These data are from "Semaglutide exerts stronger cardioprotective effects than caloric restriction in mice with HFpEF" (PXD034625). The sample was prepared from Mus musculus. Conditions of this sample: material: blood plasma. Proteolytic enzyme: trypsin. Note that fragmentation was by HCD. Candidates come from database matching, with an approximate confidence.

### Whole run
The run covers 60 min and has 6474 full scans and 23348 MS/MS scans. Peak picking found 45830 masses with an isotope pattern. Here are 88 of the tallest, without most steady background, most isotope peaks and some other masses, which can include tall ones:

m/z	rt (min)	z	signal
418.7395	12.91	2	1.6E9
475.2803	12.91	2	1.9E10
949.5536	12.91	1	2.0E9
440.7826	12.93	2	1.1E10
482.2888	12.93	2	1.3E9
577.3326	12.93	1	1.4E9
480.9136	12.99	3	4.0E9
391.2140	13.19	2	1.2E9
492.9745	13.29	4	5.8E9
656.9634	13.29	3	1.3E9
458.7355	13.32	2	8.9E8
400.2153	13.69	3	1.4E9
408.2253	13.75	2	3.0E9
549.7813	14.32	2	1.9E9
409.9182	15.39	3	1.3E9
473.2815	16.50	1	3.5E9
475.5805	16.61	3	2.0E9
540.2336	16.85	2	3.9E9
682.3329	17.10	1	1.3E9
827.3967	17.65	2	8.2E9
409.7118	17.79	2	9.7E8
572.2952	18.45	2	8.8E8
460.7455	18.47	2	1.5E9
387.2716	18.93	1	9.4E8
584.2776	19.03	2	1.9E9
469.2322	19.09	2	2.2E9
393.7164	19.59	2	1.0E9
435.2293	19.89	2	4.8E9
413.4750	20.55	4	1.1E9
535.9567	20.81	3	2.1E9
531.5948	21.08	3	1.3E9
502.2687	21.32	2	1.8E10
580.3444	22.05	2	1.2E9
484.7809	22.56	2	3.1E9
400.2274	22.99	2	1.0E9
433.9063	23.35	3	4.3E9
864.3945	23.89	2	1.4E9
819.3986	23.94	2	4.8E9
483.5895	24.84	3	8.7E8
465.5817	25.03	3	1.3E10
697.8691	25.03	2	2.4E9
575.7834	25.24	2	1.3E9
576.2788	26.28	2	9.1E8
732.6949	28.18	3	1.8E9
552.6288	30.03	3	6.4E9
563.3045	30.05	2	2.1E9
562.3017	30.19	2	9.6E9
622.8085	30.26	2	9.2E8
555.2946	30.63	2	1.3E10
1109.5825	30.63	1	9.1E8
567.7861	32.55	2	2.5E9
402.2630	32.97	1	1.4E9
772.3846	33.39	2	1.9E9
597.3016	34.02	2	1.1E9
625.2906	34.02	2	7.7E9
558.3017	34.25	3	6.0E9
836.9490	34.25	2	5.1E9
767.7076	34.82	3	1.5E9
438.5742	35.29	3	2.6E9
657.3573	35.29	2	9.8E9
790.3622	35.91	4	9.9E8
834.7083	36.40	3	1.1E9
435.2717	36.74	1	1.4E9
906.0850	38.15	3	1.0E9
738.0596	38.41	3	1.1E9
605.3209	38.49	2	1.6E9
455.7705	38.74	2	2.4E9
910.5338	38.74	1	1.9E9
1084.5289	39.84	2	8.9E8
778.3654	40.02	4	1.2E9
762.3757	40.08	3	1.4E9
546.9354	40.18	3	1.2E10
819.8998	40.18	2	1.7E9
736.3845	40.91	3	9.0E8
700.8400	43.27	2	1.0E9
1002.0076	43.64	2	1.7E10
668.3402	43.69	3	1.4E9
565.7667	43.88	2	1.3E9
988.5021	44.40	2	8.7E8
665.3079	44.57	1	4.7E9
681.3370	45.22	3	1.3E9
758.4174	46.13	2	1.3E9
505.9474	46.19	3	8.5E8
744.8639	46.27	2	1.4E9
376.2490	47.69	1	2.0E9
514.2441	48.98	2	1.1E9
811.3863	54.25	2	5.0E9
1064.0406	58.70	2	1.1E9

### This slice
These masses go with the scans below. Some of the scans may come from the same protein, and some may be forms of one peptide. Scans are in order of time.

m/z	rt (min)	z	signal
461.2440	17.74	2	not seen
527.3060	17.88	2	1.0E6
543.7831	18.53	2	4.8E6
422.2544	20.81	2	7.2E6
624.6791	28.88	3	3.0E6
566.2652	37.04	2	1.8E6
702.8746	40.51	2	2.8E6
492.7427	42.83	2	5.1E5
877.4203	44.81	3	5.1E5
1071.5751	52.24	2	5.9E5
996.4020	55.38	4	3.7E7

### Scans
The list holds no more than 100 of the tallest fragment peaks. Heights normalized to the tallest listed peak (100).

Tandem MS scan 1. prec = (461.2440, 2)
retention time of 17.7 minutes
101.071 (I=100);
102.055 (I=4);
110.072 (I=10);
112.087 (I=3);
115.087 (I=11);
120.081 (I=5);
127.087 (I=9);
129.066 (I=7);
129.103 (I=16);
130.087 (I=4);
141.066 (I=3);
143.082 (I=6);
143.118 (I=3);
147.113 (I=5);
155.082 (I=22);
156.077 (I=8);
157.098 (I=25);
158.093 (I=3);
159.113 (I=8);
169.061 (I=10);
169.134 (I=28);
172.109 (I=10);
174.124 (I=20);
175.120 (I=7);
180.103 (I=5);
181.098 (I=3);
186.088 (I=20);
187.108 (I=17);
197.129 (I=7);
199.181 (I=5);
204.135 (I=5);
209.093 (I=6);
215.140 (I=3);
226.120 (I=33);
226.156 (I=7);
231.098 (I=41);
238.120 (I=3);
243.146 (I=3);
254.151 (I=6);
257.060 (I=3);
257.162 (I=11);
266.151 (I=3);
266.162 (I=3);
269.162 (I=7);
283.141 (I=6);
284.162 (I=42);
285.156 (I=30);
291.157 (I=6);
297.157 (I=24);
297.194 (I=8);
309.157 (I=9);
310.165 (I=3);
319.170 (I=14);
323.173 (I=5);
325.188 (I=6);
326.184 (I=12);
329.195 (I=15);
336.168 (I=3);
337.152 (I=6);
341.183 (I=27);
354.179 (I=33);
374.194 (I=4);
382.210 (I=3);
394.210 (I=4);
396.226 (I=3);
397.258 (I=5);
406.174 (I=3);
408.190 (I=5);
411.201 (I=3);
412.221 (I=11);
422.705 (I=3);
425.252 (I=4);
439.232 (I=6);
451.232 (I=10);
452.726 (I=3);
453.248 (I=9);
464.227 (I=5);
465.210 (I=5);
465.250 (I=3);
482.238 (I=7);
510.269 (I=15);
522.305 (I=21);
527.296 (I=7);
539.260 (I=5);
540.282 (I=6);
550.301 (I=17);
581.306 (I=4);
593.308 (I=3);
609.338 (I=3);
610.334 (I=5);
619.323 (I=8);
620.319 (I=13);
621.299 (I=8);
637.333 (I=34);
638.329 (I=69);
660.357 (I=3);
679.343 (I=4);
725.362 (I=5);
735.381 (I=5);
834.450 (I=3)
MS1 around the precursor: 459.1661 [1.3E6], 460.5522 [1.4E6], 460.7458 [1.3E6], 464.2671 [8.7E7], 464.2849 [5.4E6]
Best hit: SVPGVYGSR (prob. 99%)
From: Galactokinase (Galk1, Q9R0N0)
Marked peaks: {"175.12": "y1", "319.17": "y3", "482.24": "y4", "581.31": "y5", "291.16": "y5 2+", "638.33": "y6", "735.38": "y7", "834.45": "y8", "187.11": "b2", "284.16": "b3", "341.18": "b4", "158.09": "y1-NH3", "464.23": "y4-H2O", "465.21": "y4-NH3", "620.32": "y6-H2O", "621.30": "y6-NH3", "266.15": "b3-H2O", "323.17": "b4-H2O", "159.11": "a2", "254.15": "internal VPG", "112.09": "immonium R-NH3"}

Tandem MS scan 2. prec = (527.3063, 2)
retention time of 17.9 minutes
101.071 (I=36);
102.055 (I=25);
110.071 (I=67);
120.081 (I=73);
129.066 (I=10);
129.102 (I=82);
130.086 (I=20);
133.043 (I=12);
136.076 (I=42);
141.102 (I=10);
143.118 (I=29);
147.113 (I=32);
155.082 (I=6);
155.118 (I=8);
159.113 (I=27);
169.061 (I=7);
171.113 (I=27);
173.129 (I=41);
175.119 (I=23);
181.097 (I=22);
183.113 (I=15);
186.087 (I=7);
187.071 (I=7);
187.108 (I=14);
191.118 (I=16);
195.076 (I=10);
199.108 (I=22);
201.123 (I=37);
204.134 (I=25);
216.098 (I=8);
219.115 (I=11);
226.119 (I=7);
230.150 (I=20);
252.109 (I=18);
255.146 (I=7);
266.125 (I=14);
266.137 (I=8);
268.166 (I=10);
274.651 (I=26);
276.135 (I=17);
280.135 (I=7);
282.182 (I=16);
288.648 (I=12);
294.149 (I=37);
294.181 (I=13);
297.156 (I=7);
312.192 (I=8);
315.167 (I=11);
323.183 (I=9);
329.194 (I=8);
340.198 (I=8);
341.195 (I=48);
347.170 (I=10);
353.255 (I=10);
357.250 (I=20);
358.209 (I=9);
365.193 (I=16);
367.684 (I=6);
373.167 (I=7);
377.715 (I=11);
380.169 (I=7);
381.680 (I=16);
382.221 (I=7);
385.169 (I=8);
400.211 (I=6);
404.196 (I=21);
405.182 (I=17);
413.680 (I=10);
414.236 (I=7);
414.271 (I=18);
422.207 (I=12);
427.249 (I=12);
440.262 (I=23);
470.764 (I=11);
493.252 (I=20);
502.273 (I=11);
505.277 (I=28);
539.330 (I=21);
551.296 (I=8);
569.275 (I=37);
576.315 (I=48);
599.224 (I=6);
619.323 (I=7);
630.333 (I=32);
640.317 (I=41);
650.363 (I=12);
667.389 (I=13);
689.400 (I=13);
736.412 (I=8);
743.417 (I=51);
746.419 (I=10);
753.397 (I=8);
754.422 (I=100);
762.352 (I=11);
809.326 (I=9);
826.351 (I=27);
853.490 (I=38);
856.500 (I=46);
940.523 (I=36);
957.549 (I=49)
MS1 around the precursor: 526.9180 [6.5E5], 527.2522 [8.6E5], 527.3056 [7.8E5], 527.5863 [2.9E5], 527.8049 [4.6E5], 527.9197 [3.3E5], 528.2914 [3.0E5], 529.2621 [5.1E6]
Best hit: LSVSQVVH(cam)K (prob. 75%); alternatively none of these (prob. 25%)
From: Serine (or cysteine) peptidase inhibitor, clade A, member 3K (Serpina3k, A0A0R4J0I1) (or a close relative), if the peptide is right
Marked peaks: {"147.11": "y1", "341.20": "y2", "440.26": "y3", "539.33": "y4", "667.39": "y5", "754.42": "y6", "377.72": "y6 2+", "853.49": "y7", "427.25": "y7 2+", "940.52": "y8", "470.76": "y8 2+", "201.12": "b2", "129.10": "y1-H2O", "130.09": "y1-NH3", "323.18": "y2-H2O", "650.36": "y5-NH3", "736.41": "y6-H2O", "183.11": "b2-H2O", "282.18": "b3-H2O", "173.13": "a2", "297.16": "internal VSQ-H2O", "315.17": "internal VSQ", "414.24": "internal VSQV", "101.07": "immonium Q", "110.07": "immonium H"}

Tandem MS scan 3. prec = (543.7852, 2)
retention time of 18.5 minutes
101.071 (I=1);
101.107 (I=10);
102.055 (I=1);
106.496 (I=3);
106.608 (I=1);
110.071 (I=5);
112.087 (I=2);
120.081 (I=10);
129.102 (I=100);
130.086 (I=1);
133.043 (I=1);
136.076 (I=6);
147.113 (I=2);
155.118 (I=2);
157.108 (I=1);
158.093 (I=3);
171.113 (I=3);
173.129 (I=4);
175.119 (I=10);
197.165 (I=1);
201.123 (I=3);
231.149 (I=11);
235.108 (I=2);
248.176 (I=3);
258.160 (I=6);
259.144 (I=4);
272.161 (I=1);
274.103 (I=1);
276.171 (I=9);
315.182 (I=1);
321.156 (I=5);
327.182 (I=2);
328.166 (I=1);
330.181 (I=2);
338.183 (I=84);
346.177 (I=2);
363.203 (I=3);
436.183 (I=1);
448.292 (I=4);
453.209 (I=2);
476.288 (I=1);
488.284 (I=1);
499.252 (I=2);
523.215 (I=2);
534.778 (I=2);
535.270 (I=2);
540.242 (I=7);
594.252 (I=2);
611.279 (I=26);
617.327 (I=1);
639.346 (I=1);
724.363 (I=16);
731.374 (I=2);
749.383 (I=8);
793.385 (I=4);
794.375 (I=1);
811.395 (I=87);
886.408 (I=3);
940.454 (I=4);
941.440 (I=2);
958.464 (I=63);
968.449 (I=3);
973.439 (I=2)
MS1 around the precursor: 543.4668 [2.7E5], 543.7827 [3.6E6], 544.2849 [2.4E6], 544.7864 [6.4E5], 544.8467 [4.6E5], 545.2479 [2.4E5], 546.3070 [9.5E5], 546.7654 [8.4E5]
Best hit: KFSIASDYR (prob. 99%)
From: Serine (or cysteine) peptidase inhibitor, clade A, member 3K (Serpina3k, A0A0R4J0I1)
Marked peaks: {"175.12": "y1", "338.18": "y2", "453.21": "y3", "540.24": "y4", "611.28": "y5", "724.36": "y6", "811.40": "y7", "958.46": "y8", "276.17": "b2", "363.20": "b3", "476.29": "b4", "749.38": "b7", "157.11": "y1-H2O", "158.09": "y1-NH3", "321.16": "y2-NH3", "436.18": "y3-NH3", "523.22": "y4-NH3", "594.25": "y5-NH3", "793.39": "y7-H2O", "794.38": "y7-NH3", "940.45": "y8-H2O", "941.44": "y8-NH3", "258.16": "b2-H2O", "259.14": "b2-NH3", "346.18": "b3-NH3", "617.33": "b6-NH3", "731.37": "b7-H2O", "101.11": "a1", "248.18": "a2", "448.29": "a4", "534.78": "parent-H2O 2+", "535.27": "parent-NH3 2+", "173.13": "internal SI-CO", "201.12": "internal SI", "235.11": "internal FS", "272.16": "internal SIA", "274.10": "internal ASD", "112.09": "immonium R-NH3", "120.08": "immonium F", "136.08": "immonium Y"}

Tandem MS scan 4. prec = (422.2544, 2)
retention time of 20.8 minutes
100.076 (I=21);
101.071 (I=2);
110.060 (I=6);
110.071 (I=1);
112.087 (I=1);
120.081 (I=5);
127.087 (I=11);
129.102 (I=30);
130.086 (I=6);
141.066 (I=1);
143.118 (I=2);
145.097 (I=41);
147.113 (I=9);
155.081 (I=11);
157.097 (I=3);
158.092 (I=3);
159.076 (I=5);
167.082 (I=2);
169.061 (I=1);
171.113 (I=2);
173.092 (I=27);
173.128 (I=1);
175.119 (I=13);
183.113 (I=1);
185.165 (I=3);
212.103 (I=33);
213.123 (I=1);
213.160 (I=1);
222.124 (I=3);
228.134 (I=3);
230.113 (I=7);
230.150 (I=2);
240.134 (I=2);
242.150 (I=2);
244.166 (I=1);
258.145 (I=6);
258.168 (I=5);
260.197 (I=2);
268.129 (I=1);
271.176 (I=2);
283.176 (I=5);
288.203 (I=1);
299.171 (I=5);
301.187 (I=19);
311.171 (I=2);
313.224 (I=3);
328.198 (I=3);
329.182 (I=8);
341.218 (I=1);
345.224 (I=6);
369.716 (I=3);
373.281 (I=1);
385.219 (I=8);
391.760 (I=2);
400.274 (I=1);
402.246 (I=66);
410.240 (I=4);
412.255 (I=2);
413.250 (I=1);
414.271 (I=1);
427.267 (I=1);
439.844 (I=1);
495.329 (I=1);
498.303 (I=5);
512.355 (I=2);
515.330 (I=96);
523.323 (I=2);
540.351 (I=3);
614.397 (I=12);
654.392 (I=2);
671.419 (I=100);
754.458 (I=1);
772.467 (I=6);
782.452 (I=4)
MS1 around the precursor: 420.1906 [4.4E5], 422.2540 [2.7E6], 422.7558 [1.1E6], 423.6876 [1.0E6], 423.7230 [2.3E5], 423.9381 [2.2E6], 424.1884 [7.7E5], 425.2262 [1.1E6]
Best hit: ATGVIGGIR (prob. 99%)
From: Serine (or cysteine) peptidase inhibitor, clade A, member 3K (Serpina3k, A0A0R4J0I1)
Marked peaks: {"175.12": "y1", "288.20": "y2", "345.22": "y3", "402.25": "y4", "515.33": "y5", "258.17": "y5 2+", "614.40": "y6", "671.42": "y7", "772.47": "y8", "173.09": "b2", "230.11": "b3", "329.18": "b4", "158.09": "y1-NH3", "271.18": "y2-NH3", "328.20": "y3-NH3", "385.22": "y4-NH3", "498.30": "y5-NH3", "654.39": "y7-NH3", "754.46": "y8-H2O", "155.08": "b2-H2O", "212.10": "b3-H2O", "311.17": "b4-H2O", "145.10": "a2", "301.19": "a4", "413.25": "parent-H2O 2+", "129.10": "internal GV-CO", "141.07": "internal TG-H2O", "143.12": "internal IG-CO", "157.10": "internal GV", "159.08": "internal TG", "171.11": "internal IG", "185.17": "internal VI-CO", "213.16": "internal VI", "228.13": "internal IGG", "240.13": "internal TGV-H2O", "258.15": "internal TGV", "341.22": "internal IGGI", "112.09": "immonium R-NH3"}

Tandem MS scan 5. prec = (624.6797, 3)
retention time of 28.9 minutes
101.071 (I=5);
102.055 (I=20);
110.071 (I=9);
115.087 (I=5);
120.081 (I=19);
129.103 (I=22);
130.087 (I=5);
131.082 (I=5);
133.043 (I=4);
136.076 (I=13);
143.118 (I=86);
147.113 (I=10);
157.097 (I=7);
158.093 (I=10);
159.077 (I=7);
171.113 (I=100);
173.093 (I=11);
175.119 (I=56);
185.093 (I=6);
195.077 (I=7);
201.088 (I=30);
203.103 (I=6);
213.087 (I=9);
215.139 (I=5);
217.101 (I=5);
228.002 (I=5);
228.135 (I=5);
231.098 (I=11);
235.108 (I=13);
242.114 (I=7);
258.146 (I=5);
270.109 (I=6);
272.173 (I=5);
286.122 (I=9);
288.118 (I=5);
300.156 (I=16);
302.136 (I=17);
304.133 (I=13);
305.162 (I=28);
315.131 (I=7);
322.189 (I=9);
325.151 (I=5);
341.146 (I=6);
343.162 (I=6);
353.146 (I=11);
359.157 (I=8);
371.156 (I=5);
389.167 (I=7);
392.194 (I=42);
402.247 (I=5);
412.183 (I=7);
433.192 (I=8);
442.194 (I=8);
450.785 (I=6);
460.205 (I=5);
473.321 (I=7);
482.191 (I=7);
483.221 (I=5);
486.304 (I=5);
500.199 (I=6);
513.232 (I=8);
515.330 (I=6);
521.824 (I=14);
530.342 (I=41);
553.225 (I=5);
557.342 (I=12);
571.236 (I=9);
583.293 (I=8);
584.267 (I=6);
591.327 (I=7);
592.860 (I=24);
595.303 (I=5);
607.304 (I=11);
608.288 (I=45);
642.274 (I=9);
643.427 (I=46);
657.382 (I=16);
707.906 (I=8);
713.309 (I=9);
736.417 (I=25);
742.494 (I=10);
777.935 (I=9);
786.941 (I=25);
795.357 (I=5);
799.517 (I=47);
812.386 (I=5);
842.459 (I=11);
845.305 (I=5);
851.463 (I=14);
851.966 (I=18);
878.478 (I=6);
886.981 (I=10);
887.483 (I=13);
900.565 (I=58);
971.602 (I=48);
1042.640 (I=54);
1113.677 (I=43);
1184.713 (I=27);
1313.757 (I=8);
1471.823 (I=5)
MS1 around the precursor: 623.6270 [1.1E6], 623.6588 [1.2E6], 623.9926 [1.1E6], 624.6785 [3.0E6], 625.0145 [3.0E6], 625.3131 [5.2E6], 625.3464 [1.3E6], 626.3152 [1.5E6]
Best hit: VAETGTEAAAATGVIGGIRK (prob. 99%)
From: Serine (or cysteine) peptidase inhibitor, clade A, member 3K (Serpina3k, A0A0R4J0I1)
Marked peaks: {"147.11": "y1", "473.32": "y4", "530.34": "y5", "643.43": "y6", "742.49": "y7", "799.52": "y8", "900.57": "y9", "450.79": "y9 2+", "971.60": "y10", "486.30": "y10 2+", "1042.64": "y11", "521.82": "y11 2+", "1113.68": "y12", "557.34": "y12 2+", "1184.71": "y13", "592.86": "y13 2+", "1313.76": "y14", "657.38": "y14 2+", "707.91": "y15 2+", "1471.82": "y16", "736.42": "y16 2+", "786.94": "y17 2+", "851.46": "y18 2+", "886.98": "y19 2+", "171.11": "b2", "300.16": "b3", "129.10": "y1-H2O", "130.09": "y1-NH3", "777.94": "y17-H2O 2+", "842.46": "y18-H2O 2+", "812.39": "b9-H2O", "143.12": "a2", "131.08": "internal TG-CO", "157.10": "internal GV", "159.08": "internal TG", "173.09": "internal AT", "201.09": "internal AE", "203.10": "internal ET-CO", "213.09": "internal ET-H2O", "228.14": "internal IGG", "231.10": "internal ET", "258.15": "internal TGV", "270.11": "internal ETG-H2O", "288.12": "internal ETG", "302.14": "internal AET", "343.16": "internal EAAA", "359.16": "internal AETG", "389.17": "internal ETGT", "102.06": "immonium E", "851.97": "y18 2+ 13C", "887.48": "y19 2+ 13C"}

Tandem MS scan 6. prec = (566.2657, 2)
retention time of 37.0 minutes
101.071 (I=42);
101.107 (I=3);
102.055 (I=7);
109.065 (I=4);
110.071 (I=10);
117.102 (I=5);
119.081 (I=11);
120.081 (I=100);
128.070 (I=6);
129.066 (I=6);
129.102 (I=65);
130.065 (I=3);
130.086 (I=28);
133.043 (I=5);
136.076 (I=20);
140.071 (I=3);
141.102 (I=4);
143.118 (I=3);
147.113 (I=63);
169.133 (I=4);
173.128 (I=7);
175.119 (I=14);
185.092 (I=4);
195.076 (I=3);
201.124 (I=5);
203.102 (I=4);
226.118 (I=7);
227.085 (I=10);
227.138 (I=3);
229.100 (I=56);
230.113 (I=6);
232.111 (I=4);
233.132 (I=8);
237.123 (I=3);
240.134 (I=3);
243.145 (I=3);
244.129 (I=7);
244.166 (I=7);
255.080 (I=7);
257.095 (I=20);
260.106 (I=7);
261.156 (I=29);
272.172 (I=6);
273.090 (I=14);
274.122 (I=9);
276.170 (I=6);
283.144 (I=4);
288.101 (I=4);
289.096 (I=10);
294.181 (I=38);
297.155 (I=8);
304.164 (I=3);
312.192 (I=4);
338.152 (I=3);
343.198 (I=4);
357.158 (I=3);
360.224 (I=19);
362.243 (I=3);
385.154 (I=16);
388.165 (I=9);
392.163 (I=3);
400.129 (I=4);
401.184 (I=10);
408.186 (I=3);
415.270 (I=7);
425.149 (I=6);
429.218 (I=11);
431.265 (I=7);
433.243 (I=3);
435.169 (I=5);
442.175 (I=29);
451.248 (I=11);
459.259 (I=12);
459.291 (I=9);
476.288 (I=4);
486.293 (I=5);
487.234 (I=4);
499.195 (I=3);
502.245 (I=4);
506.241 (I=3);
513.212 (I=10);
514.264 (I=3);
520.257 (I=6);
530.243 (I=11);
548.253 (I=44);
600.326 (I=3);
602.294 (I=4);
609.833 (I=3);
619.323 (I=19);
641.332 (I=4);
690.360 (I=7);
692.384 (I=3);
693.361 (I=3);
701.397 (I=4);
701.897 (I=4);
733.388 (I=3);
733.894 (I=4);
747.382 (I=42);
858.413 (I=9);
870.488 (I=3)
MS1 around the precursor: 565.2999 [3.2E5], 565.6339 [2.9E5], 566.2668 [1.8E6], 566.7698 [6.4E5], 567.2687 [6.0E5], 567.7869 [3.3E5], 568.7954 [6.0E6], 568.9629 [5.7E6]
Best hit: C(cam)LQ(-nh3)GAC(cam)VVNK (prob. 75%); alternatively none of these (prob. 25%)
From: Prolow-density lipoprotein receptor-related protein 1 (Lrp1, Q91ZX7), if the peptide is right
Marked peaks: {"147.11": "y1", "261.16": "y2", "360.22": "y3", "459.29": "y4", "619.32": "y5", "690.36": "y6", "747.38": "y7", "858.41": "y8", "274.12": "b2", "385.15": "b3", "442.18": "b4", "513.21": "b5", "129.10": "y1-H2O", "130.09": "y1-NH3", "243.15": "y2-H2O", "244.13": "y2-NH3", "343.20": "y3-NH3", "602.29": "y5-NH3", "425.15": "b4-NH3", "133.04": "a1", "357.16": "a3", "289.10": "internal GAC(cam)", "388.17": "internal GAC(cam)V", "400.13": "internal Q(-nh3)GAC(cam)", "101.11": "immonium K"}

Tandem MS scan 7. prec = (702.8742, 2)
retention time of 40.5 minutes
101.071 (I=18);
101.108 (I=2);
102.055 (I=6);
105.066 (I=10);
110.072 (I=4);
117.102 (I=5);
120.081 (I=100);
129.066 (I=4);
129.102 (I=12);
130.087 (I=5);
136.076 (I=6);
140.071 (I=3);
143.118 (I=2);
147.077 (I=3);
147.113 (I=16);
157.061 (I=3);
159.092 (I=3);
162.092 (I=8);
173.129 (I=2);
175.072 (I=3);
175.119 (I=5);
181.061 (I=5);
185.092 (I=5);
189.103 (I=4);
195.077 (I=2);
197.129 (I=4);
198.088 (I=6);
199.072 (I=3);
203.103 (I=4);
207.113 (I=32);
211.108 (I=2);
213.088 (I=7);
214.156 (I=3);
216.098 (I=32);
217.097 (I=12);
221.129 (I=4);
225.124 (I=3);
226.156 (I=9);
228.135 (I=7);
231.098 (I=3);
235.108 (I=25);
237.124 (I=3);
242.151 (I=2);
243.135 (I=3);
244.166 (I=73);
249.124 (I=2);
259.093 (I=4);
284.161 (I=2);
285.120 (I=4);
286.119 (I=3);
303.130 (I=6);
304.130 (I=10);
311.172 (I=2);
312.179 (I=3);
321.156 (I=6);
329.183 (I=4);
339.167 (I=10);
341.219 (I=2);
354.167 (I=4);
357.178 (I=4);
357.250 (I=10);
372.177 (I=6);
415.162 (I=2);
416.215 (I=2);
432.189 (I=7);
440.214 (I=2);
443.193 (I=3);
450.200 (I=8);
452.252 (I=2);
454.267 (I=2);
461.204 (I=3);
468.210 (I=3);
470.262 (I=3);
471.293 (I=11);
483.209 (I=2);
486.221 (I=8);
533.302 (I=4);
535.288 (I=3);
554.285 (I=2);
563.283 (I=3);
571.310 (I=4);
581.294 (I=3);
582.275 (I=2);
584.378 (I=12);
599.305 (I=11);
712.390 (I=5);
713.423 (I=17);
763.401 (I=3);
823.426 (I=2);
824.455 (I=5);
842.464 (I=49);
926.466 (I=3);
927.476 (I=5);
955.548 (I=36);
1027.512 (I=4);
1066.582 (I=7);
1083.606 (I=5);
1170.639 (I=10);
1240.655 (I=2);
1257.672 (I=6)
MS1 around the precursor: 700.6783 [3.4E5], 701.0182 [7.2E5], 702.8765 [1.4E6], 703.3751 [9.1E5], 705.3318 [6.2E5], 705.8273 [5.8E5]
Best hit: FSSQIEELNLPK (prob. 99%)
From: Serine (or cysteine) peptidase inhibitor, clade A, member 3K (Serpina3k, A0A0R4J0I1)
Marked peaks: {"147.11": "y1", "244.17": "y2", "357.25": "y3", "471.29": "y4", "584.38": "y5", "713.42": "y6", "842.46": "y7", "955.55": "y8", "1083.61": "y9", "1170.64": "y10", "1257.67": "y11", "235.11": "b2", "450.20": "b4", "563.28": "b5", "129.10": "y1-H2O", "130.09": "y1-NH3", "226.16": "y2-H2O", "454.27": "y4-NH3", "824.46": "y7-H2O", "1066.58": "y9-NH3", "533.30": "y9-H2O 2+", "1240.66": "y11-NH3", "217.10": "b2-H2O", "304.13": "b3-H2O", "432.19": "b4-H2O", "207.11": "a2", "535.29": "a5", "147.08": "internal SS-CO", "157.06": "internal SS-H2O", "175.07": "internal SS", "198.09": "internal SQ-H2O", "214.16": "internal QI-CO", "216.10": "internal SQ", "225.12": "internal IE-H2O", "228.14": "internal LN", "231.10": "internal EE-CO", "242.15": "internal QI", "243.14": "internal IE", "259.09": "internal EE", "285.12": "internal SSQ-H2O", "303.13": "internal SSQ", "311.17": "internal SQI-H2O", "329.18": "internal SQI", "339.17": "internal ELN-H2O", "341.22": "internal LNL", "354.17": "internal IEE-H2O", "357.18": "internal ELN", "372.18": "internal IEE", "416.22": "internal SSQI", "470.26": "internal ELNL", "486.22": "internal EELN", "101.07": "immonium Q", "101.11": "immonium K", "102.06": "immonium E", "120.08": "immonium F"}

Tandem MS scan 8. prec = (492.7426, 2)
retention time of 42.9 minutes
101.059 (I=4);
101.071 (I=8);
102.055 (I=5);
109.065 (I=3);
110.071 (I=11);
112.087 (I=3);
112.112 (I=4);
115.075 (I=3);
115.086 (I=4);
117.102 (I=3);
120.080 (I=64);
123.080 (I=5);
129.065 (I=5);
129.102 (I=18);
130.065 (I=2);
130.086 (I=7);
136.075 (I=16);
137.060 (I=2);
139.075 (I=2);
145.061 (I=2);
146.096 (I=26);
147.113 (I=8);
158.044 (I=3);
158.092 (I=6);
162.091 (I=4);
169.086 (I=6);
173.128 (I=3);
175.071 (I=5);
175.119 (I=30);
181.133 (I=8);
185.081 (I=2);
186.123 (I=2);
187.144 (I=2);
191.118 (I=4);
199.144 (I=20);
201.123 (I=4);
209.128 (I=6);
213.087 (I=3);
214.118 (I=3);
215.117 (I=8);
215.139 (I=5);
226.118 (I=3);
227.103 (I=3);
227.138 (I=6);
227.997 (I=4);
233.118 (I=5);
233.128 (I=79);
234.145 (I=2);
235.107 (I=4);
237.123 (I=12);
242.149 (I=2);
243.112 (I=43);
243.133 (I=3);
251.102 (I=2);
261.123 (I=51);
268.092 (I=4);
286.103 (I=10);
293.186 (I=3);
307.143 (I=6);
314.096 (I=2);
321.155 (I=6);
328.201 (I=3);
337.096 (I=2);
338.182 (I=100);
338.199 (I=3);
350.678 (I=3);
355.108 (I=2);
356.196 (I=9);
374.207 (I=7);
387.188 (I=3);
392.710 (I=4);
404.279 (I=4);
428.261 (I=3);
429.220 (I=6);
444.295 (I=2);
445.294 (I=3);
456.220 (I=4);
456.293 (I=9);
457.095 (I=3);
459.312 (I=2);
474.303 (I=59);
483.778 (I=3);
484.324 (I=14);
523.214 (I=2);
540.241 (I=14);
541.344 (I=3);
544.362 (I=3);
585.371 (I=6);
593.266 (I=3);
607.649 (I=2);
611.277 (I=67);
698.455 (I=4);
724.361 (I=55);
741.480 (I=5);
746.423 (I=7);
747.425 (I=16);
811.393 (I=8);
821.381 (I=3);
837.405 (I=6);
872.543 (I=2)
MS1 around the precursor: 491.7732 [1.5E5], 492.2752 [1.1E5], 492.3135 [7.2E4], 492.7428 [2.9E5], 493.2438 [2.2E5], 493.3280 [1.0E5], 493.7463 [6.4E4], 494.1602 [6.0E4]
Compared with scan 3, the neutral mass is about 102.09 Da lighter. Shared peaks include that scan's y1, y2, y4, y5, y6 and y7. Moved by the same mass: scan 3's b3 to 261.12 (b2 here), b4 to 374.21 (b3 here).
Best hit: (+26)-FSIASDYR (prob. 85%); alternatively none of these (prob. 15%)
From: Serine (or cysteine) peptidase inhibitor, clade A, member 3K (Serpina3k, A0A0R4J0I1)
Marked peaks: {"175.12": "y1", "338.18": "y2", "540.24": "y4", "611.28": "y5", "724.36": "y6", "811.39": "y7", "261.12": "b2", "374.21": "b3", "158.09": "y1-NH3", "321.16": "y2-NH3", "523.21": "y4-NH3", "593.27": "y5-H2O", "243.11": "b2-H2O", "356.20": "b3-H2O", "146.10": "a1", "233.13": "a2", "173.13": "internal SI-CO", "201.12": "internal SI", "387.19": "internal IASD", "112.09": "immonium R-NH3", "120.08": "immonium F", "136.08": "immonium Y"}

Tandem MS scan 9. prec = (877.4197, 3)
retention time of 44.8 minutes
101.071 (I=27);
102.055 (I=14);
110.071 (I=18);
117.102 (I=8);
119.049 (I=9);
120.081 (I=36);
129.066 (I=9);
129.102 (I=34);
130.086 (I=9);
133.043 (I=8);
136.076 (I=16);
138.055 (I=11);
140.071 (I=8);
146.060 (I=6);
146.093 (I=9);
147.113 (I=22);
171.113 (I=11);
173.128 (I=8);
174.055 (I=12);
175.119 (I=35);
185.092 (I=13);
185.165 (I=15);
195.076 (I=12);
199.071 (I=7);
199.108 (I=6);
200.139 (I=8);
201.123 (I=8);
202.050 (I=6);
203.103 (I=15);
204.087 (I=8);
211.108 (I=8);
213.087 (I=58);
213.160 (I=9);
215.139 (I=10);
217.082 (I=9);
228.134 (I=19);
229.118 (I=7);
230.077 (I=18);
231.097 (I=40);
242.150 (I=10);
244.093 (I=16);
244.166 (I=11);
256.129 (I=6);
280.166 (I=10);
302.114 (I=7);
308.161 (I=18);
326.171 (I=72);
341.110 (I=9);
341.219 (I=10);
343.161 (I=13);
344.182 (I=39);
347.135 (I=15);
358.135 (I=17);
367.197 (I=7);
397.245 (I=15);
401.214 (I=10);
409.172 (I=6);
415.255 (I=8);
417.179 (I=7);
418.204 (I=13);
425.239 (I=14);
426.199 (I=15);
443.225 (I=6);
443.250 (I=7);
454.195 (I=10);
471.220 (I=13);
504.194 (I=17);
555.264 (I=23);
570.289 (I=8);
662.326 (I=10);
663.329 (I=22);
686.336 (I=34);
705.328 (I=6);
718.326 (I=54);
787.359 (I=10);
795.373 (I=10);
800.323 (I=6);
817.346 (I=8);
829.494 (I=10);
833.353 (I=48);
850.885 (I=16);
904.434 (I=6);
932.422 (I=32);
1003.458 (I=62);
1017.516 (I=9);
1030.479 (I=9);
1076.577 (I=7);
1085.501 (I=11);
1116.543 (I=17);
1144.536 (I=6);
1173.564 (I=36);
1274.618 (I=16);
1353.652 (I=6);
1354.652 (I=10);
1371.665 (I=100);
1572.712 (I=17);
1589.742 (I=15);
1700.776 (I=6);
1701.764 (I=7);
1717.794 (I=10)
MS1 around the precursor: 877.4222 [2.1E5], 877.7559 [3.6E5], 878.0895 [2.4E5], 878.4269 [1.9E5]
Best hit: ETLVQDNIQW(diox)PTGLAVDYHNER (prob. 90%)
From: Prolow-density lipoprotein receptor-related protein 1 (Lrp1, Q91ZX7)
Marked peaks: {"175.12": "y1", "418.20": "y3", "555.26": "y4", "718.33": "y5", "833.35": "y6", "417.18": "y6 2+", "932.42": "y7", "1003.46": "y8", "1116.54": "y9", "1173.56": "y10", "1274.62": "y11", "1371.67": "y12", "1589.74": "y13", "795.37": "y13 2+", "1717.79": "y14", "1030.48": "y17 2+", "231.10": "b2", "344.18": "b3", "443.25": "b4", "686.34": "b6", "1353.65": "y12-H2O", "1572.71": "y13-NH3", "1700.78": "y14-NH3", "850.89": "y14-NH3 2+", "1085.50": "y18-H2O 2+", "213.09": "b2-H2O", "326.17": "b3-H2O", "425.24": "b4-H2O", "102.06": "a1", "203.10": "a2", "415.26": "a4", "171.11": "internal GL", "185.17": "internal LV-CO", "199.11": "internal PT", "200.14": "internal VQ-CO", "213.16": "internal LV", "215.14": "internal TL", "228.13": "internal VQ", "230.08": "internal DN", "242.15": "internal IQ", "244.09": "internal QD", "256.13": "internal PTG", "341.22": "internal LVQ", "343.16": "internal VQD", "347.14": "internal QW(diox)", "358.14": "internal QDN", "471.22": "internal QDNI", "101.07": "immonium Q", "110.07": "immonium H", "136.08": "immonium Y", "1701.76": "y14-NH3 13C"}

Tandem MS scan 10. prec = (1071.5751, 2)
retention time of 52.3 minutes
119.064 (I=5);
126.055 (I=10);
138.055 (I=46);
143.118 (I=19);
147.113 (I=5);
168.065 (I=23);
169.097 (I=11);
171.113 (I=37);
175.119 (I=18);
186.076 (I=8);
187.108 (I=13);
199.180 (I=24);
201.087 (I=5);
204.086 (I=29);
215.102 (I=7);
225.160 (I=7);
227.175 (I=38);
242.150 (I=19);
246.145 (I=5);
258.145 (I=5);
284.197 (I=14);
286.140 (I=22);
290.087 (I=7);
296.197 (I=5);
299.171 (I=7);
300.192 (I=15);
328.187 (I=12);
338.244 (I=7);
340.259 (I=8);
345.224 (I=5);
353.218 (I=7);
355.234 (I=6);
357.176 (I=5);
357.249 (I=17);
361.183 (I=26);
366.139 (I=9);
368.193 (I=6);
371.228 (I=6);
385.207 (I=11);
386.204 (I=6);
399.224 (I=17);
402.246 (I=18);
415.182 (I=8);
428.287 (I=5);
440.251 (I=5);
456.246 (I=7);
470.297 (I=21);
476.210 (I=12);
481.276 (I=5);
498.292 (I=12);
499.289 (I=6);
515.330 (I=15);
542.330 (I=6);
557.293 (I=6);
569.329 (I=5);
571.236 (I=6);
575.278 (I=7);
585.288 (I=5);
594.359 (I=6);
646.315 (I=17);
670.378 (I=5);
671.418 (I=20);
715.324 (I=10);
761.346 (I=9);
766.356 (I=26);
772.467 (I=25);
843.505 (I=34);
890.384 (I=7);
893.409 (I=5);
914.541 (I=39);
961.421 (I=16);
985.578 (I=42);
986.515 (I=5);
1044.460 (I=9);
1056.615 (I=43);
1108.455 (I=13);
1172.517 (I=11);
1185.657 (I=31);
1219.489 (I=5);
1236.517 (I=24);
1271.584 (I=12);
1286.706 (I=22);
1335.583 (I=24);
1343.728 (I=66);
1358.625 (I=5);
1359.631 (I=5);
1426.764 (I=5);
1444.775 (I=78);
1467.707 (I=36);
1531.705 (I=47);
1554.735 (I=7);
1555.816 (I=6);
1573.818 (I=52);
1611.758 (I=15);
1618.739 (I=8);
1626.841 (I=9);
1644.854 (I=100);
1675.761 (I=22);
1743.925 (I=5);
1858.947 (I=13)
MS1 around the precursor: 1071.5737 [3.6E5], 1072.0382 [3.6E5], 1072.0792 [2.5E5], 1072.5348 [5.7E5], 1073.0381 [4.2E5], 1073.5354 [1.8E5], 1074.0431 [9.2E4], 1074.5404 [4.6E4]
Relative to scan 4, this peptide measures about 1298.64 Da heavier. Recurring here: scan 4's y1, y3, y4, y5, y7 and y8.
Best hit: AVLDVAETGTEAAAATGVIGGIR (prob. 99%)
From: Serine (or cysteine) peptidase inhibitor, clade A, member 3K (Serpina3k, A0A0R4J0I1)
Marked peaks: {"175.12": "y1", "345.22": "y3", "402.25": "y4", "515.33": "y5", "671.42": "y7", "772.47": "y8", "843.51": "y9", "914.54": "y10", "985.58": "y11", "1056.62": "y12", "1185.66": "y13", "1286.71": "y14", "1343.73": "y15", "1444.78": "y16", "1573.82": "y17", "1644.85": "y18", "1743.93": "y19", "1858.95": "y20", "986.52": "y21 2+", "171.11": "b2", "284.20": "b3", "399.22": "b4", "498.29": "b5", "569.33": "b6", "1426.76": "y16-H2O", "1555.82": "y17-H2O", "1626.84": "y18-H2O", "143.12": "a2", "371.23": "a4", "470.30": "a5", "187.11": "internal DV-CO", "201.09": "internal AE", "215.10": "internal DV", "258.15": "internal TGV", "286.14": "internal DVA", "328.19": "internal VLD", "415.18": "internal DVAE"}
Likely interfering peptide: IILQGSPVVQM(ox)AEDAVDGER/2 at m/z 1072.04, with b2 227.18, b3 340.26, y3 361.18, y4 476.21, y5 575.28, y6 646.32, y7 761.35, y8 890.38, y9 961.42, y10 1108.46, y11 1236.52, y12 1335.58, y14 1531.71, y15 1618.74, y16 1675.76

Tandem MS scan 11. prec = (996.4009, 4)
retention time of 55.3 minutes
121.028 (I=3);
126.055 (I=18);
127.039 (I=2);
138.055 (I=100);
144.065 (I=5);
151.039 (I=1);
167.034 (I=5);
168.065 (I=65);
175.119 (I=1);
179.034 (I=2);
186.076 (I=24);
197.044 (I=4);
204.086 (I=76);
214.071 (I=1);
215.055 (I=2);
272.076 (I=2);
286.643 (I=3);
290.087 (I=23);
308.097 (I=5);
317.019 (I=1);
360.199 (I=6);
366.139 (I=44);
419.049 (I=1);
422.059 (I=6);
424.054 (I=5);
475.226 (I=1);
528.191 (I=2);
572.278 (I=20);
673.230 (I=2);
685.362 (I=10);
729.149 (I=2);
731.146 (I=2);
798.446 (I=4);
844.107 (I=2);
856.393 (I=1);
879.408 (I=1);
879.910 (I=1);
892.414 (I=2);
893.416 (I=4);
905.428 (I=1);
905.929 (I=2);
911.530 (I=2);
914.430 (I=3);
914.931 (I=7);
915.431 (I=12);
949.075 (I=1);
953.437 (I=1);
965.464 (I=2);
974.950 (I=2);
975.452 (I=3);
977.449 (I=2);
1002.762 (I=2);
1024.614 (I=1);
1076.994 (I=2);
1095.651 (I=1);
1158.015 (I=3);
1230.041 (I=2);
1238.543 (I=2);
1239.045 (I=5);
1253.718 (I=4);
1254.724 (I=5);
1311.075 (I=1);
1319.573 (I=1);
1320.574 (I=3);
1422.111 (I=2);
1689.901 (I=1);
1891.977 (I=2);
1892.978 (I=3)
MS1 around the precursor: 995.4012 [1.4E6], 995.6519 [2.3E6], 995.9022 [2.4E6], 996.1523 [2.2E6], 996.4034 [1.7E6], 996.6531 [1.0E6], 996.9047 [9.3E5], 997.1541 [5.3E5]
Best hit: unknown

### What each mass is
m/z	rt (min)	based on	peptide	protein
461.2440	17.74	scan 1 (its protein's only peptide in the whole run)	SVPGVYGSR	Galk1 (rests on one peptide)
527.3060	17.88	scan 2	LSVSQVVH(cam)K (uncertain)	Serpina3k (or a close relative), if the peptide is right
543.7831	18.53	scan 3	KFSIASDYR	Serpina3k
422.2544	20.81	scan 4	ATGVIGGIR	Serpina3k
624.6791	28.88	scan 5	VAETGTEAAAATGVIGGIRK	Serpina3k
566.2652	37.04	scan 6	C(cam)LQ(-nh3)GAC(cam)VVNK (uncertain)	Lrp1, if the peptide is right
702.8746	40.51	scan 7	FSSQIEELNLPK	Serpina3k
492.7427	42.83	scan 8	(+26)-FSIASDYR	Serpina3k
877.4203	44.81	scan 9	ETLVQDNIQW(diox)PTGLAVDYHNER	Lrp1
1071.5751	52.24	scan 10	AVLDVAETGTEAAAATGVIGGIR	Serpina3k
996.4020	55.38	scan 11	unknown	-

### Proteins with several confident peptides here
- Scans 3, 4, 5, 7, 8 and 10: 6 peptides of Serine (or cysteine) peptidase inhibitor, clade A, member 3K (Serpina3k, A0A0R4J0I1). These scans cover residues 303-322 and 361-384 of its 418 residues. Scan 2 may belong here too.